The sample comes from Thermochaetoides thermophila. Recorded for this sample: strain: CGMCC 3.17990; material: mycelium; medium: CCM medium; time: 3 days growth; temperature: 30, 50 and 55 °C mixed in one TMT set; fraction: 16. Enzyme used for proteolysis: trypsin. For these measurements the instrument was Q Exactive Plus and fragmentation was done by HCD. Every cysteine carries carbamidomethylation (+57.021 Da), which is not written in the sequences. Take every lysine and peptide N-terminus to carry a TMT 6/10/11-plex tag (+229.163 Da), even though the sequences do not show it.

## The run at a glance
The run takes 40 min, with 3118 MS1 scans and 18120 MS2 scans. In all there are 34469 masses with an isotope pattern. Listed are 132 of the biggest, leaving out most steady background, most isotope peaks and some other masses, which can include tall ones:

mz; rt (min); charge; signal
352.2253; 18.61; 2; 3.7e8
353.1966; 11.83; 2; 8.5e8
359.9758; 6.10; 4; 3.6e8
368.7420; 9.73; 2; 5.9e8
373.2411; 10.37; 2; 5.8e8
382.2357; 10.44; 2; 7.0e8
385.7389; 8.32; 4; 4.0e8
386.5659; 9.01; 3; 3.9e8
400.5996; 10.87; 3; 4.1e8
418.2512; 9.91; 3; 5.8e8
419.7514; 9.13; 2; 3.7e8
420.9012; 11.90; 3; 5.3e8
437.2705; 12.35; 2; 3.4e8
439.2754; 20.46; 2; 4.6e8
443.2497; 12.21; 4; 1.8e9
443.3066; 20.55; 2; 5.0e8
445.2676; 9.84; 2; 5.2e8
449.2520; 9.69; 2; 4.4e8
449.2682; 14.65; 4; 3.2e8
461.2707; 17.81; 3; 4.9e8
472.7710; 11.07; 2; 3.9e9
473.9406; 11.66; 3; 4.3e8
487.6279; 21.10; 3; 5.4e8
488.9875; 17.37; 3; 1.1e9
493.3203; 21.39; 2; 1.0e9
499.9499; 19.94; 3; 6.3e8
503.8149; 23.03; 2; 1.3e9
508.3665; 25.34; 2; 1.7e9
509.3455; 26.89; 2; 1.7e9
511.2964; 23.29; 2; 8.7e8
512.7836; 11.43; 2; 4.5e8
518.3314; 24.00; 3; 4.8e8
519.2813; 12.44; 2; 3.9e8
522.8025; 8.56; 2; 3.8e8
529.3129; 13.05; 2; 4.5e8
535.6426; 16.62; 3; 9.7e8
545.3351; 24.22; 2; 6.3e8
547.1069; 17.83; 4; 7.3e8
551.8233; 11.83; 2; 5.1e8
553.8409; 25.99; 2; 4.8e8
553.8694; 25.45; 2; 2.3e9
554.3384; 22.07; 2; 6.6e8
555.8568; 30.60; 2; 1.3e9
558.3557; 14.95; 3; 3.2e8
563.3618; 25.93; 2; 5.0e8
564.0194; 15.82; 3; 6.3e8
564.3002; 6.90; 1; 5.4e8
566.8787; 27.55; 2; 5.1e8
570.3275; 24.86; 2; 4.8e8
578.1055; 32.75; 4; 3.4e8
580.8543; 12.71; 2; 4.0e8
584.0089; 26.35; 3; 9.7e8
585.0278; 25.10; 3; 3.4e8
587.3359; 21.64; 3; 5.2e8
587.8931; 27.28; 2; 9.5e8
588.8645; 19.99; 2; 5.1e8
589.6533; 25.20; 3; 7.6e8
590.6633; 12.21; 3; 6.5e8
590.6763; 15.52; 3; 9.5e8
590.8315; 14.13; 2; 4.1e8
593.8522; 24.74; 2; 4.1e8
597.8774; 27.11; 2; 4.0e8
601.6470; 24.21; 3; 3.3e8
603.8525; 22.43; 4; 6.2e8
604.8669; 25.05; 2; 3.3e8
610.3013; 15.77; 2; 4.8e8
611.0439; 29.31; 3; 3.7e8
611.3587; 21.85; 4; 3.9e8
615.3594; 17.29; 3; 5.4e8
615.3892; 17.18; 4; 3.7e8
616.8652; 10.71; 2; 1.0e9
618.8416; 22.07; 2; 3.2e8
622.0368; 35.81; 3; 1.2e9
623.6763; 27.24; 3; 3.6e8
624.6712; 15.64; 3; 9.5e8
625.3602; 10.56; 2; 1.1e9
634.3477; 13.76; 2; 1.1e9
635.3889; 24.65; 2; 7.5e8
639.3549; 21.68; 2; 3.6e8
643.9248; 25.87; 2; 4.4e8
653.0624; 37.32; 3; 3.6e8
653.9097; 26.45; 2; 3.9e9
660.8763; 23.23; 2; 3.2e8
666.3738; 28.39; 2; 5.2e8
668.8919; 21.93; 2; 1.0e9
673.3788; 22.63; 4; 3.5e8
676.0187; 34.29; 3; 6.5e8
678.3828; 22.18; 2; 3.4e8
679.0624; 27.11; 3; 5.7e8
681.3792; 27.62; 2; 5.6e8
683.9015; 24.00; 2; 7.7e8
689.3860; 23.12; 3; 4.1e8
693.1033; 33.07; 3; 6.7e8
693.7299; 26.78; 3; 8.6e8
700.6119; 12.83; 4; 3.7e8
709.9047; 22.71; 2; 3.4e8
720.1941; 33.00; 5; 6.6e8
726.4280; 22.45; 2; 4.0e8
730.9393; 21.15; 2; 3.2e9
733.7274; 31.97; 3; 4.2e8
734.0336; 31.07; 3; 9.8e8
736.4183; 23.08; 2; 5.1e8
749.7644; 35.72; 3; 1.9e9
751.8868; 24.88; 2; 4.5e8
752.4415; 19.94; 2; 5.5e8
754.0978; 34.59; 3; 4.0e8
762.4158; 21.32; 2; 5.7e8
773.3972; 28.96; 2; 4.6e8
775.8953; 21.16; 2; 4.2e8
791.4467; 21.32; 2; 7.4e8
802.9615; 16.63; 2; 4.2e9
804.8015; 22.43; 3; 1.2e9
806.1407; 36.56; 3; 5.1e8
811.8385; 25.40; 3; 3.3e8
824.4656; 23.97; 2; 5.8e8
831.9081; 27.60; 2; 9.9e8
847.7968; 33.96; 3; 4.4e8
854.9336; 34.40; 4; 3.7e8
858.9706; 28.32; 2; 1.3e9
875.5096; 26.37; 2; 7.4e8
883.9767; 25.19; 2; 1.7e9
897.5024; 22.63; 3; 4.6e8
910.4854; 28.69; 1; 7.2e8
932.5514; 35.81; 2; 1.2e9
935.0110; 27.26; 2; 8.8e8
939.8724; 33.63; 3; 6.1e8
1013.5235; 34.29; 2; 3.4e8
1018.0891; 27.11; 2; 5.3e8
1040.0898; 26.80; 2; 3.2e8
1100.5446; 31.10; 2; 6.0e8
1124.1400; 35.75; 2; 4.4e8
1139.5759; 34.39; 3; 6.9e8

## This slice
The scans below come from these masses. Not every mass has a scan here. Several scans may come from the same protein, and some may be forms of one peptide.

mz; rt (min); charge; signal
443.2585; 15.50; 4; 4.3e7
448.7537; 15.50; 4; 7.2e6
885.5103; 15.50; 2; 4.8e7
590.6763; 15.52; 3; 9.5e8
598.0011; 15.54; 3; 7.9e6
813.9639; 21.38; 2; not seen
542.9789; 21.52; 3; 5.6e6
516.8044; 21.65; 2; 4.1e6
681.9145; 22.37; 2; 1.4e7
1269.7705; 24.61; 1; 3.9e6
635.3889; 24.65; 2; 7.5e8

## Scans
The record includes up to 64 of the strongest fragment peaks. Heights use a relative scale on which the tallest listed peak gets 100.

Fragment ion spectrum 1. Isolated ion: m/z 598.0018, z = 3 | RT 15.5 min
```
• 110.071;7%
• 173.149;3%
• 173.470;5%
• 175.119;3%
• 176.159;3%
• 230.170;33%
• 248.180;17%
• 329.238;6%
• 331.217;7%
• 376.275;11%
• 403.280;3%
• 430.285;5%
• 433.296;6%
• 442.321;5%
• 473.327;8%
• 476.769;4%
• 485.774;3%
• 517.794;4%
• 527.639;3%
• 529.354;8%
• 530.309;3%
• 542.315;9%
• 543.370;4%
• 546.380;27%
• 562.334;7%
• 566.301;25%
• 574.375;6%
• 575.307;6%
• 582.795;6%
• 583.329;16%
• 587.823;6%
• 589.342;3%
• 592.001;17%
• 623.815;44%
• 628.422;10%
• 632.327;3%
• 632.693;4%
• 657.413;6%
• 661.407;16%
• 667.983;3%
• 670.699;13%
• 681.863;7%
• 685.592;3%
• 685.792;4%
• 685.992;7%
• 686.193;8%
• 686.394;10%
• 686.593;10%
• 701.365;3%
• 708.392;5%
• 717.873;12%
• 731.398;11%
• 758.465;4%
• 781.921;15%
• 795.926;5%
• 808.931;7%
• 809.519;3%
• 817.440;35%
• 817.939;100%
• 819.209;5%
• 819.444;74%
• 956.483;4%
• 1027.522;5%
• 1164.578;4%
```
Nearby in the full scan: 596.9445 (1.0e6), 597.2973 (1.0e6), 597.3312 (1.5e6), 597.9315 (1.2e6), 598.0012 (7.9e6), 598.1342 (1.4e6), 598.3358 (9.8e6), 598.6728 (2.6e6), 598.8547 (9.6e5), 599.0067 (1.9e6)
Matched peaks: -
Matches: unknown

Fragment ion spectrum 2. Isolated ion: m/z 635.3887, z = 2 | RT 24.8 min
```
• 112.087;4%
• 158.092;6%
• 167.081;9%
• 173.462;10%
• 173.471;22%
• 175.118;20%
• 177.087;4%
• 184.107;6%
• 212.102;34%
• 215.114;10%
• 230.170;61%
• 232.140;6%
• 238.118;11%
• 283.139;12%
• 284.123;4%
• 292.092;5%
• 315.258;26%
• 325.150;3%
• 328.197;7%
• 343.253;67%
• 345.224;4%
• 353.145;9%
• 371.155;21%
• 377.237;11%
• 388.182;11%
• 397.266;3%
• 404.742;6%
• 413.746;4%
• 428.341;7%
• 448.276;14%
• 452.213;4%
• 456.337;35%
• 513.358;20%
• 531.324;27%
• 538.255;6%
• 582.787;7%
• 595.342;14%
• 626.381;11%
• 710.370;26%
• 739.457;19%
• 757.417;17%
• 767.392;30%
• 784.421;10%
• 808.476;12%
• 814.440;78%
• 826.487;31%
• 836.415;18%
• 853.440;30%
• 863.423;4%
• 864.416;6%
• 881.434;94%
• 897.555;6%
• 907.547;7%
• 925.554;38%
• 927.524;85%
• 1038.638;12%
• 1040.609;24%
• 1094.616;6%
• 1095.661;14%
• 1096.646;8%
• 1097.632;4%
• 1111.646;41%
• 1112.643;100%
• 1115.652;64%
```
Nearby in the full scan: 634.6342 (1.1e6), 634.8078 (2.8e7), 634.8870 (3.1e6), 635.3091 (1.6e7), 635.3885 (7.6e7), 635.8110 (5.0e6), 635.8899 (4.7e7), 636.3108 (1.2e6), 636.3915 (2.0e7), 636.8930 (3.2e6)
Matched peaks: y(1) +R = 175.118, y(2) +G = 232.140, y(3) +I = 345.224, y(5) +SV = 531.324, y(7) +PE = 757.417, y(8) +G = 814.440, y(9) +I = 927.524, b(1) +L = 343.253, b(2) +I = 456.337, b(3) +G = 513.358, b(5) +PE = 739.457, b(6) +S = 826.487, b(7) +V = 925.554, b(8) +I = 1038.638, b(9) +G = 1095.661, y(1)-NH3 = 158.092, y(2)-NH3 = 215.114, y(3)-NH3 = 328.197, b(6)-H2O = 808.476, b(7)-H2O = 907.547, a(1) = 315.258, a(2) = 428.341, a(7) = 897.555, precursor-H2O^2 = 626.381, int. GPE = 284.123, int. GPES = 371.155, R-NH3 immonium = 112.087, tag ion = 230.170
Matches:
- LIGPESVIGR (99%)

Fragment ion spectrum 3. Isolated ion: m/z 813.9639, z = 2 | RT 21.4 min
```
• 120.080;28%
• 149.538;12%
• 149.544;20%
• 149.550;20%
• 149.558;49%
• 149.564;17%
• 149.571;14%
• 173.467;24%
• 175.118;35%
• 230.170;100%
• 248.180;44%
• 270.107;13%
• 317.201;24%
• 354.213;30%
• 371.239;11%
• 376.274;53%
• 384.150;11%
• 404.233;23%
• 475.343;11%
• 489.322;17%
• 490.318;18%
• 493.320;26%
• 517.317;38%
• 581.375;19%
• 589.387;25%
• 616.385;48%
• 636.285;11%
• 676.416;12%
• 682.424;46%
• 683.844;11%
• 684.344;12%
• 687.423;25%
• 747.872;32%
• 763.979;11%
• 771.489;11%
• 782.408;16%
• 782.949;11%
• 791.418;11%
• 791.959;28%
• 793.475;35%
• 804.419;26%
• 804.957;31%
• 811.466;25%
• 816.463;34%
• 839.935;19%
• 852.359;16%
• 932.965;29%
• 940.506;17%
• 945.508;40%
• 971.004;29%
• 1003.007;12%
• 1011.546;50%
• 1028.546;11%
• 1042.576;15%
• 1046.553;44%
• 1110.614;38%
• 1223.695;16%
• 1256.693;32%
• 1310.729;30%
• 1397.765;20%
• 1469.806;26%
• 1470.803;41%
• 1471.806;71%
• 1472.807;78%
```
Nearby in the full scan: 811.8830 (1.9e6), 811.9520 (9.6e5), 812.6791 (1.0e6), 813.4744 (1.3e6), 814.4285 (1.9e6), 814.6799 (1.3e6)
Matched peaks: y(1) +R = 175.118, y(3) +PV = 371.239, y(5) +PL = 581.375, y(6) +T = 682.424, y(7) +E = 811.466, y(8) +E = 940.506, y(9) +A = 1011.546, y(10) +V = 1110.614, y(11) +L = 1223.695, y(12) +S = 1310.729, b(1) +S = 317.201, b(2) +S = 404.233, b(3) +L = 517.317, b(4) +V = 616.385, b(5) +A = 687.423, b(6) +E = 816.463, b(7) +E = 945.508, b(8) +T = 1046.553, b(10) +PL = 1256.693, y(3)-NH3 = 354.213, b(8)-H2O = 1028.546, a(3) = 489.322, precursor-H2O^2 = 804.957, tag ion = 230.170
Matches:
- SSLVAEETPLPVR (99%)

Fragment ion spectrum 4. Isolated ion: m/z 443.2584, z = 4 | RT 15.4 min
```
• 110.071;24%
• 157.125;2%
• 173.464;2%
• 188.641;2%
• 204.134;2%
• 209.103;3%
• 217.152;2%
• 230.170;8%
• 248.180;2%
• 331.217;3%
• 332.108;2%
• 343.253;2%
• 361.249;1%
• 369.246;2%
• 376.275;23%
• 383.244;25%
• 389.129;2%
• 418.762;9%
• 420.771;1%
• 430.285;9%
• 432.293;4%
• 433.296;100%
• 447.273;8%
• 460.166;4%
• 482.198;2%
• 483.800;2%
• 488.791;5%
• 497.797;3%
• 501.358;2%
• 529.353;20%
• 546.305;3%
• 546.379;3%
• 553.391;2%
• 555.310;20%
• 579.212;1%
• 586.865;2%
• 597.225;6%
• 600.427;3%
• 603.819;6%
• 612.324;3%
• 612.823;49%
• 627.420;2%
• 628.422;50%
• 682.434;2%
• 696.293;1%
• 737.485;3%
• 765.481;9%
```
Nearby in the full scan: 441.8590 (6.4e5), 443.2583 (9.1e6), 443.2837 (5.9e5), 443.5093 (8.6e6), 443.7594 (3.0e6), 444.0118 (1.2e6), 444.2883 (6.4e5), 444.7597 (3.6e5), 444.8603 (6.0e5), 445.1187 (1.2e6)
Matched peaks: y(1) +K = 376.275, y(1)^2 = 188.641, y(2) +G = 433.296, y(2)^2 = 217.152, y(3) +L = 546.379, b(1) +T = 331.217, b(2) +V = 430.285, b(3) +V = 529.353, b(4) +V = 628.422, b(5) +H = 765.481, b(5)^2 = 383.244, b(6)^2 +A = 418.762, b(7)^2 +G = 447.273, b(8)^2 +T = 497.797, b(9)^2 +D = 555.310, b(10)^2 +D = 612.823, b(8)-H2O^2 = 488.791, b(9)-H2O^2 = 546.305, b(10)-H2O^2 = 603.819, a(3) = 501.358, a(4) = 600.427, a(5) = 737.485, int. HA = 209.103, int. TDD = 332.108, int. GTDD = 389.129, H immonium = 110.071, tag ion = 230.170
Matches:
- TVVVHAGTDDLGK (99%)

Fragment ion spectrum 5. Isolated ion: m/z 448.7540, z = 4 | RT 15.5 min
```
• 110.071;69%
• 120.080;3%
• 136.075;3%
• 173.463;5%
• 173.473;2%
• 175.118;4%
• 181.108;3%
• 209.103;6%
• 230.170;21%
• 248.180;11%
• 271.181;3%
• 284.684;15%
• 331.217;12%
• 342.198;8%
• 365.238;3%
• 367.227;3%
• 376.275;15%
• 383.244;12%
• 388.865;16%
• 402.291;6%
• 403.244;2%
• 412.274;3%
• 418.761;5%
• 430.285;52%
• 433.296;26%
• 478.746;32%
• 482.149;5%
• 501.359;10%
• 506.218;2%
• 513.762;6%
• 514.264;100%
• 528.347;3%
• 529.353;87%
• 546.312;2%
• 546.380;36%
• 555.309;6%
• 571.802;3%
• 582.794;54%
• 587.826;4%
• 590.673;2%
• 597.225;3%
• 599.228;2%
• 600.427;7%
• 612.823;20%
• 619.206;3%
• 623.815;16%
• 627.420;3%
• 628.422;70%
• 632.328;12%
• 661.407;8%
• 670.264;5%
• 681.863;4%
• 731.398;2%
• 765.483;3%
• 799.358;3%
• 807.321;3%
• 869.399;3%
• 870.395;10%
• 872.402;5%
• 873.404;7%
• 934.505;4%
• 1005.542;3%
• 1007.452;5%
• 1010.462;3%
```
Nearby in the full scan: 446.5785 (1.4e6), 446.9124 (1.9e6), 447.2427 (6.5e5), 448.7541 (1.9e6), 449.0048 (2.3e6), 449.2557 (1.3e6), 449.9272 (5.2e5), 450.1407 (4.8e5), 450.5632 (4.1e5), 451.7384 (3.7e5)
Relative to scan 4, this peptide measures about 21.98 Da heavier. The peaks in common include that scan's b(4), b(5), b(5)^2, b(6)^2, b(9)^2, y(1), y(2) and y(3). Shifted by that mass, divided by the ion's charge: scan 4's b(10)^2 to 623.815.
Matched peaks: y(1) +K = 376.275, y(2) +G = 433.296, y(3) +L = 546.380, y(4)^2 +D[+21.9819] = 342.198, y(7)^2 +GTD = 478.746, y(8)^2 +A = 514.264, y(9)^2 +H = 582.794, y(9)^3 = 388.865, y(10)^2 +V = 632.328, y(11)^2 +V = 681.863, y(12)^2 +V = 731.398, b(1) +T = 331.217, b(2) +V = 430.285, b(3) +V = 529.353, b(4) +V = 628.422, b(5) +H = 765.483, b(5)^2 = 383.244, b(6)^2 +A = 418.761, b(9)^2 +GTD = 555.309, b(10)^2 +D[+21.9819] = 623.815, b(2)-H2O = 412.274, a(2) = 402.291, a(3) = 501.359, a(4) = 600.427, int. HA-CO = 181.108, int. HA = 209.103, H immonium = 110.071, tag ion = 230.170
Matches:
- TVVVHAGTDDLGK, carrying a sodium ion in place of a proton (+21.982 Da) at an undetermined site (90%)

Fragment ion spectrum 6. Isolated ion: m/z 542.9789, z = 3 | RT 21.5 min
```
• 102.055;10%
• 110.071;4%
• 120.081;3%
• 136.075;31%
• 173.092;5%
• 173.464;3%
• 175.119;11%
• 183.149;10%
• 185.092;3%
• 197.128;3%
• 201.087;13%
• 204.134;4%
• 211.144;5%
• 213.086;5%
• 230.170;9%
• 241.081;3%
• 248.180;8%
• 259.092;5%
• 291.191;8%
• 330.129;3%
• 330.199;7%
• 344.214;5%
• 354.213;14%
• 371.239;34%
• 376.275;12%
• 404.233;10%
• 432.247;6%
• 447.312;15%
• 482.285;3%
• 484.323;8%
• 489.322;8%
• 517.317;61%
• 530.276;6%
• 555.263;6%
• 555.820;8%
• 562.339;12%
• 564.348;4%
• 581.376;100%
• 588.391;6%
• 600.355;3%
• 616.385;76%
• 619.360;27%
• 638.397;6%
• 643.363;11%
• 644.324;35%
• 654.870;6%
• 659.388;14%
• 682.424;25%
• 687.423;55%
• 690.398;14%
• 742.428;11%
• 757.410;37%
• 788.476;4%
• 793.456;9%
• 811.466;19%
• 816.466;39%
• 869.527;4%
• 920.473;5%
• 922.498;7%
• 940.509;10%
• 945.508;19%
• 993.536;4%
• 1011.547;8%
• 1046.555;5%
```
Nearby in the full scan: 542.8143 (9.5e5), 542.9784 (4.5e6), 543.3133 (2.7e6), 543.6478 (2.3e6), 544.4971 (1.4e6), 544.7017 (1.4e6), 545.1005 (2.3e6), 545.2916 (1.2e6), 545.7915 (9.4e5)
The same neutral mass as scan 3, at another charge and at about the same time. Shared peaks include scan 3's b(8), y(1), y(3), y(5), y(6), y(7), y(8) and y(9).
Matched peaks: y(1) +R = 175.119, y(3) +PV = 371.239, y(4) +L = 484.323, y(5) +P = 581.376, y(5)^2 = 291.191, y(6) +T = 682.424, y(7) +E = 811.466, y(8) +E = 940.509, y(9) +A = 1011.547, b(2) +SS = 404.233, b(3) +L = 517.317, b(4) +V = 616.385, b(5) +A = 687.423, b(6) +E = 816.466, b(7) +E = 945.508, b(8) +T = 1046.555, y(3)-NH3 = 354.213, y(5)-NH3 = 564.348, y(7)-H2O = 793.456, y(8)-H2O = 922.498, y(9)-H2O = 993.536, a(3) = 489.322, a(4) = 588.391, int. AE-CO = 173.092, int. PL-CO = 183.149, int. PV = 197.128, int. AE = 201.087, int. PL = 211.144, int. EE-H2O = 241.081, int. EE = 259.092, int. AEE = 330.129, E immonium = 102.055, tag ion = 230.170
Matches:
- SSLVAEETPLPVR (99%)

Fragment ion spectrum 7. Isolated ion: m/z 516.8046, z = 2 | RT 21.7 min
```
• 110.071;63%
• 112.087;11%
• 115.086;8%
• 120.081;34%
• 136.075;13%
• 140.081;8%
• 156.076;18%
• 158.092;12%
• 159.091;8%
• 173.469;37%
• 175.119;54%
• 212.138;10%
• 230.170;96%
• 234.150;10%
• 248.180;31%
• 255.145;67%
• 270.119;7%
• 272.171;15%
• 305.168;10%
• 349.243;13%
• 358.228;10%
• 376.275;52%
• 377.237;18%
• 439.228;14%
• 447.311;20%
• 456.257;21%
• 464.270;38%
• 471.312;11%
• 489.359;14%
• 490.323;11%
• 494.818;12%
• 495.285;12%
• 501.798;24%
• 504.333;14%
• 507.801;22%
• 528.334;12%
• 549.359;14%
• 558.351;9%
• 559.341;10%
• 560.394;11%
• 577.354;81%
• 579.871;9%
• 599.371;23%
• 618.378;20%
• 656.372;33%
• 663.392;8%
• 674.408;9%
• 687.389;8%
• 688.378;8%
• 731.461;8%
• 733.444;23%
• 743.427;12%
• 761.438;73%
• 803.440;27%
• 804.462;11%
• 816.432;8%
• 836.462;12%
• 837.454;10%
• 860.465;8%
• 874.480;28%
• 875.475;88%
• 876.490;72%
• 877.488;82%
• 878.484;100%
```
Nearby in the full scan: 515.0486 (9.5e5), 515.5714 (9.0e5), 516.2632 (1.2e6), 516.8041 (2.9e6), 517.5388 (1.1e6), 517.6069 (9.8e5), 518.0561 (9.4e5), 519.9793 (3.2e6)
Matched peaks: y(1) +R = 175.119, y(2) +P = 272.171, y(4) +PS = 456.257, y(6) +SL = 656.372, b(1) +F = 377.237, b(2) +S = 464.270, b(3) +L = 577.354, b(4) +P = 674.408, b(5) +S = 761.438, y(1)-NH3 = 158.092, y(2)-NH3 = 255.145, y(4)-NH3 = 439.228, b(3)-H2O = 559.341, b(5)-H2O = 743.427, a(1) = 349.243, a(3) = 549.359, a(5) = 733.444, precursor-H2O^2 = 507.801, R-NH3 immonium = 112.087, F immonium = 120.081, tag ion = 230.170
Matches:
- FSLPSPR (99%)

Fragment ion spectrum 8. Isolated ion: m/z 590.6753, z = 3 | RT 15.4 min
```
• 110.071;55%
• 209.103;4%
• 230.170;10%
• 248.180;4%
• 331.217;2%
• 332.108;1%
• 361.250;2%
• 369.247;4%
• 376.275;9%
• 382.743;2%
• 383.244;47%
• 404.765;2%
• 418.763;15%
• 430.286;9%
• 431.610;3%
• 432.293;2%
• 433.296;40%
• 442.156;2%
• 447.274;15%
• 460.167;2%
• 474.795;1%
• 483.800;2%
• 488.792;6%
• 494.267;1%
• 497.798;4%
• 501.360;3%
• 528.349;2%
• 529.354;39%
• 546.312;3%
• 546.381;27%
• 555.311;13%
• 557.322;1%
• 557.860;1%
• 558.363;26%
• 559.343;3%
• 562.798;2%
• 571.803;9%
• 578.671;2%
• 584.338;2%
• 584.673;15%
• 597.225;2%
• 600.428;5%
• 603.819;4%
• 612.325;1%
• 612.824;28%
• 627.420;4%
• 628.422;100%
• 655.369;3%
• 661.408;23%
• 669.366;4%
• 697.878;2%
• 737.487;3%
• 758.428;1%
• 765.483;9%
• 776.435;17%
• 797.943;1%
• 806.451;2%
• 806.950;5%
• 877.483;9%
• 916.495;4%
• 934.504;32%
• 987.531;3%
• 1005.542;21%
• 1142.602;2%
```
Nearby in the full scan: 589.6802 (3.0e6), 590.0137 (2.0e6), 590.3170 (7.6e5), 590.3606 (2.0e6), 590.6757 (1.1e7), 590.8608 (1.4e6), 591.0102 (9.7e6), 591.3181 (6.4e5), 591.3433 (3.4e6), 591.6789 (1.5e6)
The same neutral mass as scan 4, in a different charge state and at about the same time. The peaks in common include scan 4's b(6)^2, b(7)^2, b(8)^2, b(9)^2, b(10)^2, y(1), y(2) and y(3).
Matched peaks: y(1) +K = 376.275, y(2) +G = 433.296, y(3) +L = 546.381, y(4) +D = 661.408, y(5) +D = 776.435, y(6) +T = 877.483, y(7) +G = 934.504, y(8) +A = 1005.542, y(9) +H = 1142.602, y(9)^2 = 571.803, b(1) +T = 331.217, b(2) +V = 430.286, b(3) +V = 529.354, b(4) +V = 628.422, b(5) +H = 765.483, b(5)^2 = 383.244, b(6)^2 +A = 418.763, b(7)^2 +G = 447.274, b(8)^2 +T = 497.798, b(9)^2 +D = 555.311, b(10)^2 +D = 612.824, b(11)^2 +L = 669.366, b(12)^2 +G = 697.878, y(5)-H2O = 758.428, y(7)-H2O = 916.495, y(8)-H2O = 987.531, y(8)-H2O^2 = 494.267, y(9)-H2O^2 = 562.798, b(8)-H2O^2 = 488.792, b(10)-H2O^2 = 603.819, a(3) = 501.360, a(4) = 600.428, a(5) = 737.487, precursor-H2O^3 = 584.673, int. HA = 209.103, int. TDD = 332.108, H immonium = 110.071, tag ion = 230.170
Matches:
- TVVVHAGTDDLGK (99%)

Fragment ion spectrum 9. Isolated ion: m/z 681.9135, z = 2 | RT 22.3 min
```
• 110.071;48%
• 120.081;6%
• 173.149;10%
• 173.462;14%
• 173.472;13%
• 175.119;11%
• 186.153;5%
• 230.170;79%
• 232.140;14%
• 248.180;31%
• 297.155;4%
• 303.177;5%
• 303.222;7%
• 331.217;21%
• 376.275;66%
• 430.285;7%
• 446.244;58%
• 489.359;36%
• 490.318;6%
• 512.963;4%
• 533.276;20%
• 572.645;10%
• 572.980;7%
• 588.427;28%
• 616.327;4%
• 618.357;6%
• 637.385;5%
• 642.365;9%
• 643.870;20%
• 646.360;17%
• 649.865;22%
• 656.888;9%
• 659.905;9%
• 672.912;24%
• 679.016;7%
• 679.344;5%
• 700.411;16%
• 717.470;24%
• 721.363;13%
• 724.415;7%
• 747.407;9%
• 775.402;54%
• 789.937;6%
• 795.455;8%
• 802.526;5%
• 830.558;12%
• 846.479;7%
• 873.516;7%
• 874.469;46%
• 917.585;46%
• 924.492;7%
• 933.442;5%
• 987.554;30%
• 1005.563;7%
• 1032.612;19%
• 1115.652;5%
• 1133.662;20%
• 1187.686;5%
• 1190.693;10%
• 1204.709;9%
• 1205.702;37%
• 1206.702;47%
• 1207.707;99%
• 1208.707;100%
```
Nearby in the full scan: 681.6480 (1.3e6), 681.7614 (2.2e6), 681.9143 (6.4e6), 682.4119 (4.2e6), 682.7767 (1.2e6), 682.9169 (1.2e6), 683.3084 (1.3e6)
Matched peaks: y(1) +K = 376.275, y(2) +L = 489.359, y(3) +V = 588.427, y(4) +E = 717.470, y(5) +L = 830.558, y(6) +S = 917.585, y(7) +D = 1032.612, b(1) +T = 331.217, b(2) +D = 446.244, b(3) +S = 533.276, b(4) +L = 646.360, b(5) +E = 775.402, b(6) +V = 874.469, b(7) +L = 987.554, a(1) = 303.222, a(5) = 747.407, a(6) = 846.479, precursor-H2O^2 = 672.912, tag ion = 230.170
Matches:
- TDSLEVLK (99%)

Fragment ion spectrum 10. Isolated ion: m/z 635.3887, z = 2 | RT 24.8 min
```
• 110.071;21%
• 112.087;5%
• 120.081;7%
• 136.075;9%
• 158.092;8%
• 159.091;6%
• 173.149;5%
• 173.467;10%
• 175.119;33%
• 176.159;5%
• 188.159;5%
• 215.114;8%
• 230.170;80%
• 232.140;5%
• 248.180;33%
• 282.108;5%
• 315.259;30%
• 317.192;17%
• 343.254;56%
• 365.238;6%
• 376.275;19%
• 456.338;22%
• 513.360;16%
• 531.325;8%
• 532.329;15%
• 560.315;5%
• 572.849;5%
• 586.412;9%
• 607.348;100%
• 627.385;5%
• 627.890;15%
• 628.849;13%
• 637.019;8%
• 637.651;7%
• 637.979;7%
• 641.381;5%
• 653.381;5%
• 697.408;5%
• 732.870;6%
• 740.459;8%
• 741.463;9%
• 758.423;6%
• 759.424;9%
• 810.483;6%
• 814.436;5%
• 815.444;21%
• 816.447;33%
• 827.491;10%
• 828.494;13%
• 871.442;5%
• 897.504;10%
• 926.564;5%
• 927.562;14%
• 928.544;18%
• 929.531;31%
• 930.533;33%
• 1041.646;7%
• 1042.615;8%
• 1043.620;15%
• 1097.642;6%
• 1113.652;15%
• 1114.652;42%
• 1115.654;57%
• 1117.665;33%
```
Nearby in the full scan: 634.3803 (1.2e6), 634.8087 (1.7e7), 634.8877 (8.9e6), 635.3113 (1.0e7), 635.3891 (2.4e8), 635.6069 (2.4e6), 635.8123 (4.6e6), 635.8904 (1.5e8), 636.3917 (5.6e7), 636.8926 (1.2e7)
Same precursor as scan 2 and at about the same time. The peaks in common include that scan's b(1), b(2), b(3), y(1), y(2), y(5) and y(8).
Matched peaks: y(1) +R = 175.119, y(2) +G = 232.140, y(5) +SVI = 531.325, y(8) +GPE = 814.436, b(1) +L = 343.254, b(2) +I = 456.338, b(3) +G = 513.360, y(1)-NH3 = 158.092, y(2)-NH3 = 215.114, a(1) = 315.259, R-NH3 immonium = 112.087, tag ion = 230.170
Matches:
- LIGPESVIGR (99%)

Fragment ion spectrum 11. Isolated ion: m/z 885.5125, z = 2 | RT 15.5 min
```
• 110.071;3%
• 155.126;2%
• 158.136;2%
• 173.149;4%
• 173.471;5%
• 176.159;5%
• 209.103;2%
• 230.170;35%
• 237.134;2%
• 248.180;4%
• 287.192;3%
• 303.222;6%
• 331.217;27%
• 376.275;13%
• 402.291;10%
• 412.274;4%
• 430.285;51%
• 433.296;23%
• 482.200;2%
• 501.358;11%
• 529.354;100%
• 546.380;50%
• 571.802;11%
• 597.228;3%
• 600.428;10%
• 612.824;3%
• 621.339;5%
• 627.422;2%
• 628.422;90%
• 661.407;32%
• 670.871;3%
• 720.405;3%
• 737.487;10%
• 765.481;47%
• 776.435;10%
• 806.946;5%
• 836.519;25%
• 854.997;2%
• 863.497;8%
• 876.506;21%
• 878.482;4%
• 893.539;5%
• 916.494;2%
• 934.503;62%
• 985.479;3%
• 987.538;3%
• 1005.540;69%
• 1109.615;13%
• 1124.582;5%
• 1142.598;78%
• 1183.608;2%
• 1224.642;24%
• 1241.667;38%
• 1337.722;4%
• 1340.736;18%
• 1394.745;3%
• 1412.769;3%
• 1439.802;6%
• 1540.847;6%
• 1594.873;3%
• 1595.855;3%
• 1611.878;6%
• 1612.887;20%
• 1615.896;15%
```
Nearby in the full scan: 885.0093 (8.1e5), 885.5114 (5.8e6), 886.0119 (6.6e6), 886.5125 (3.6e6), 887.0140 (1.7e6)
Same neutral mass as scan 4, in a different charge state and at about the same time. The peaks in common include scan 4's b(2), b(3), b(4), b(5), b(10)^2, y(1), y(2) and y(3).
Matched peaks: y(1) +K = 376.275, y(2) +G = 433.296, y(3) +L = 546.380, y(4) +D = 661.407, y(5) +D = 776.435, y(7) +GT = 934.503, y(8) +A = 1005.540, y(9) +H = 1142.598, y(9)^2 = 571.802, y(10) +V = 1241.667, y(10)^2 = 621.339, y(11) +V = 1340.736, y(11)^2 = 670.871, y(12) +V = 1439.802, y(12)^2 = 720.405, b(1) +T = 331.217, b(2) +V = 430.285, b(3) +V = 529.354, b(4) +V = 628.422, b(5) +H = 765.481, b(6) +A = 836.519, b(7) +G = 893.539, b(9) +TD = 1109.615, b(10) +D = 1224.642, b(10)^2 = 612.824, b(11) +L = 1337.722, b(12) +G = 1394.745, y(7)-H2O = 916.494, y(8)-H2O = 987.538, y(9)-H2O = 1124.582, b(2)-H2O = 412.274, a(1) = 303.222, a(2) = 402.291, a(3) = 501.358, a(4) = 600.428, a(5) = 737.487, precursor-H2O^2 = 876.506, int. HA = 209.103, int. VH = 237.134, H immonium = 110.071, tag ion = 230.170
Matches:
- TVVVHAGTDDLGK (99%)

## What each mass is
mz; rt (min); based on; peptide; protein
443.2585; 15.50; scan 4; TVVVHAGTDDLGK; Superoxide dismutase [Cu-Zn] (G0S1F8)
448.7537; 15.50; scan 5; TVVVHAGTDDLGK + a sodium ion in place of a proton (+21.982 Da) (site open); Superoxide dismutase [Cu-Zn] (G0S1F8)
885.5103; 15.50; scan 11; TVVVHAGTDDLGK; Superoxide dismutase [Cu-Zn] (G0S1F8)
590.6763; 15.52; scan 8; TVVVHAGTDDLGK; Superoxide dismutase [Cu-Zn] (G0S1F8)
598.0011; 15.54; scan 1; unknown; -
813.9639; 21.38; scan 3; SSLVAEETPLPVR; LIA1
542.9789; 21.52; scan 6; SSLVAEETPLPVR; LIA1
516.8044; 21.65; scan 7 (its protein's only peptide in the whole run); FSLPSPR; Protein YOP1 (G0S961) (rests on one peptide)
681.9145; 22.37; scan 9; TDSLEVLK; LIA1
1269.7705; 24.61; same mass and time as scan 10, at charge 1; LIGPESVIGR; Superoxide dismutase [Cu-Zn] (G0S1F8)
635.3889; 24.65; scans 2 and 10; LIGPESVIGR; Superoxide dismutase [Cu-Zn] (G0S1F8)

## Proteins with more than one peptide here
- Scans 2, 4, 5, 8, 10 and 11: 2 peptides of Superoxide dismutase [Cu-Zn] (CTHT_0013440, G0S1F8, Chaetomium thermophilum). These scans cover residues 107-129 of its 154 residues.
- Scans 3, 6 and 9: 2 peptides of Deoxyhypusine hydroxylase (LIA1, G0S556, Chaetomium thermophilum). These scans cover residues 16-28 and 114-121 of its 328 residues.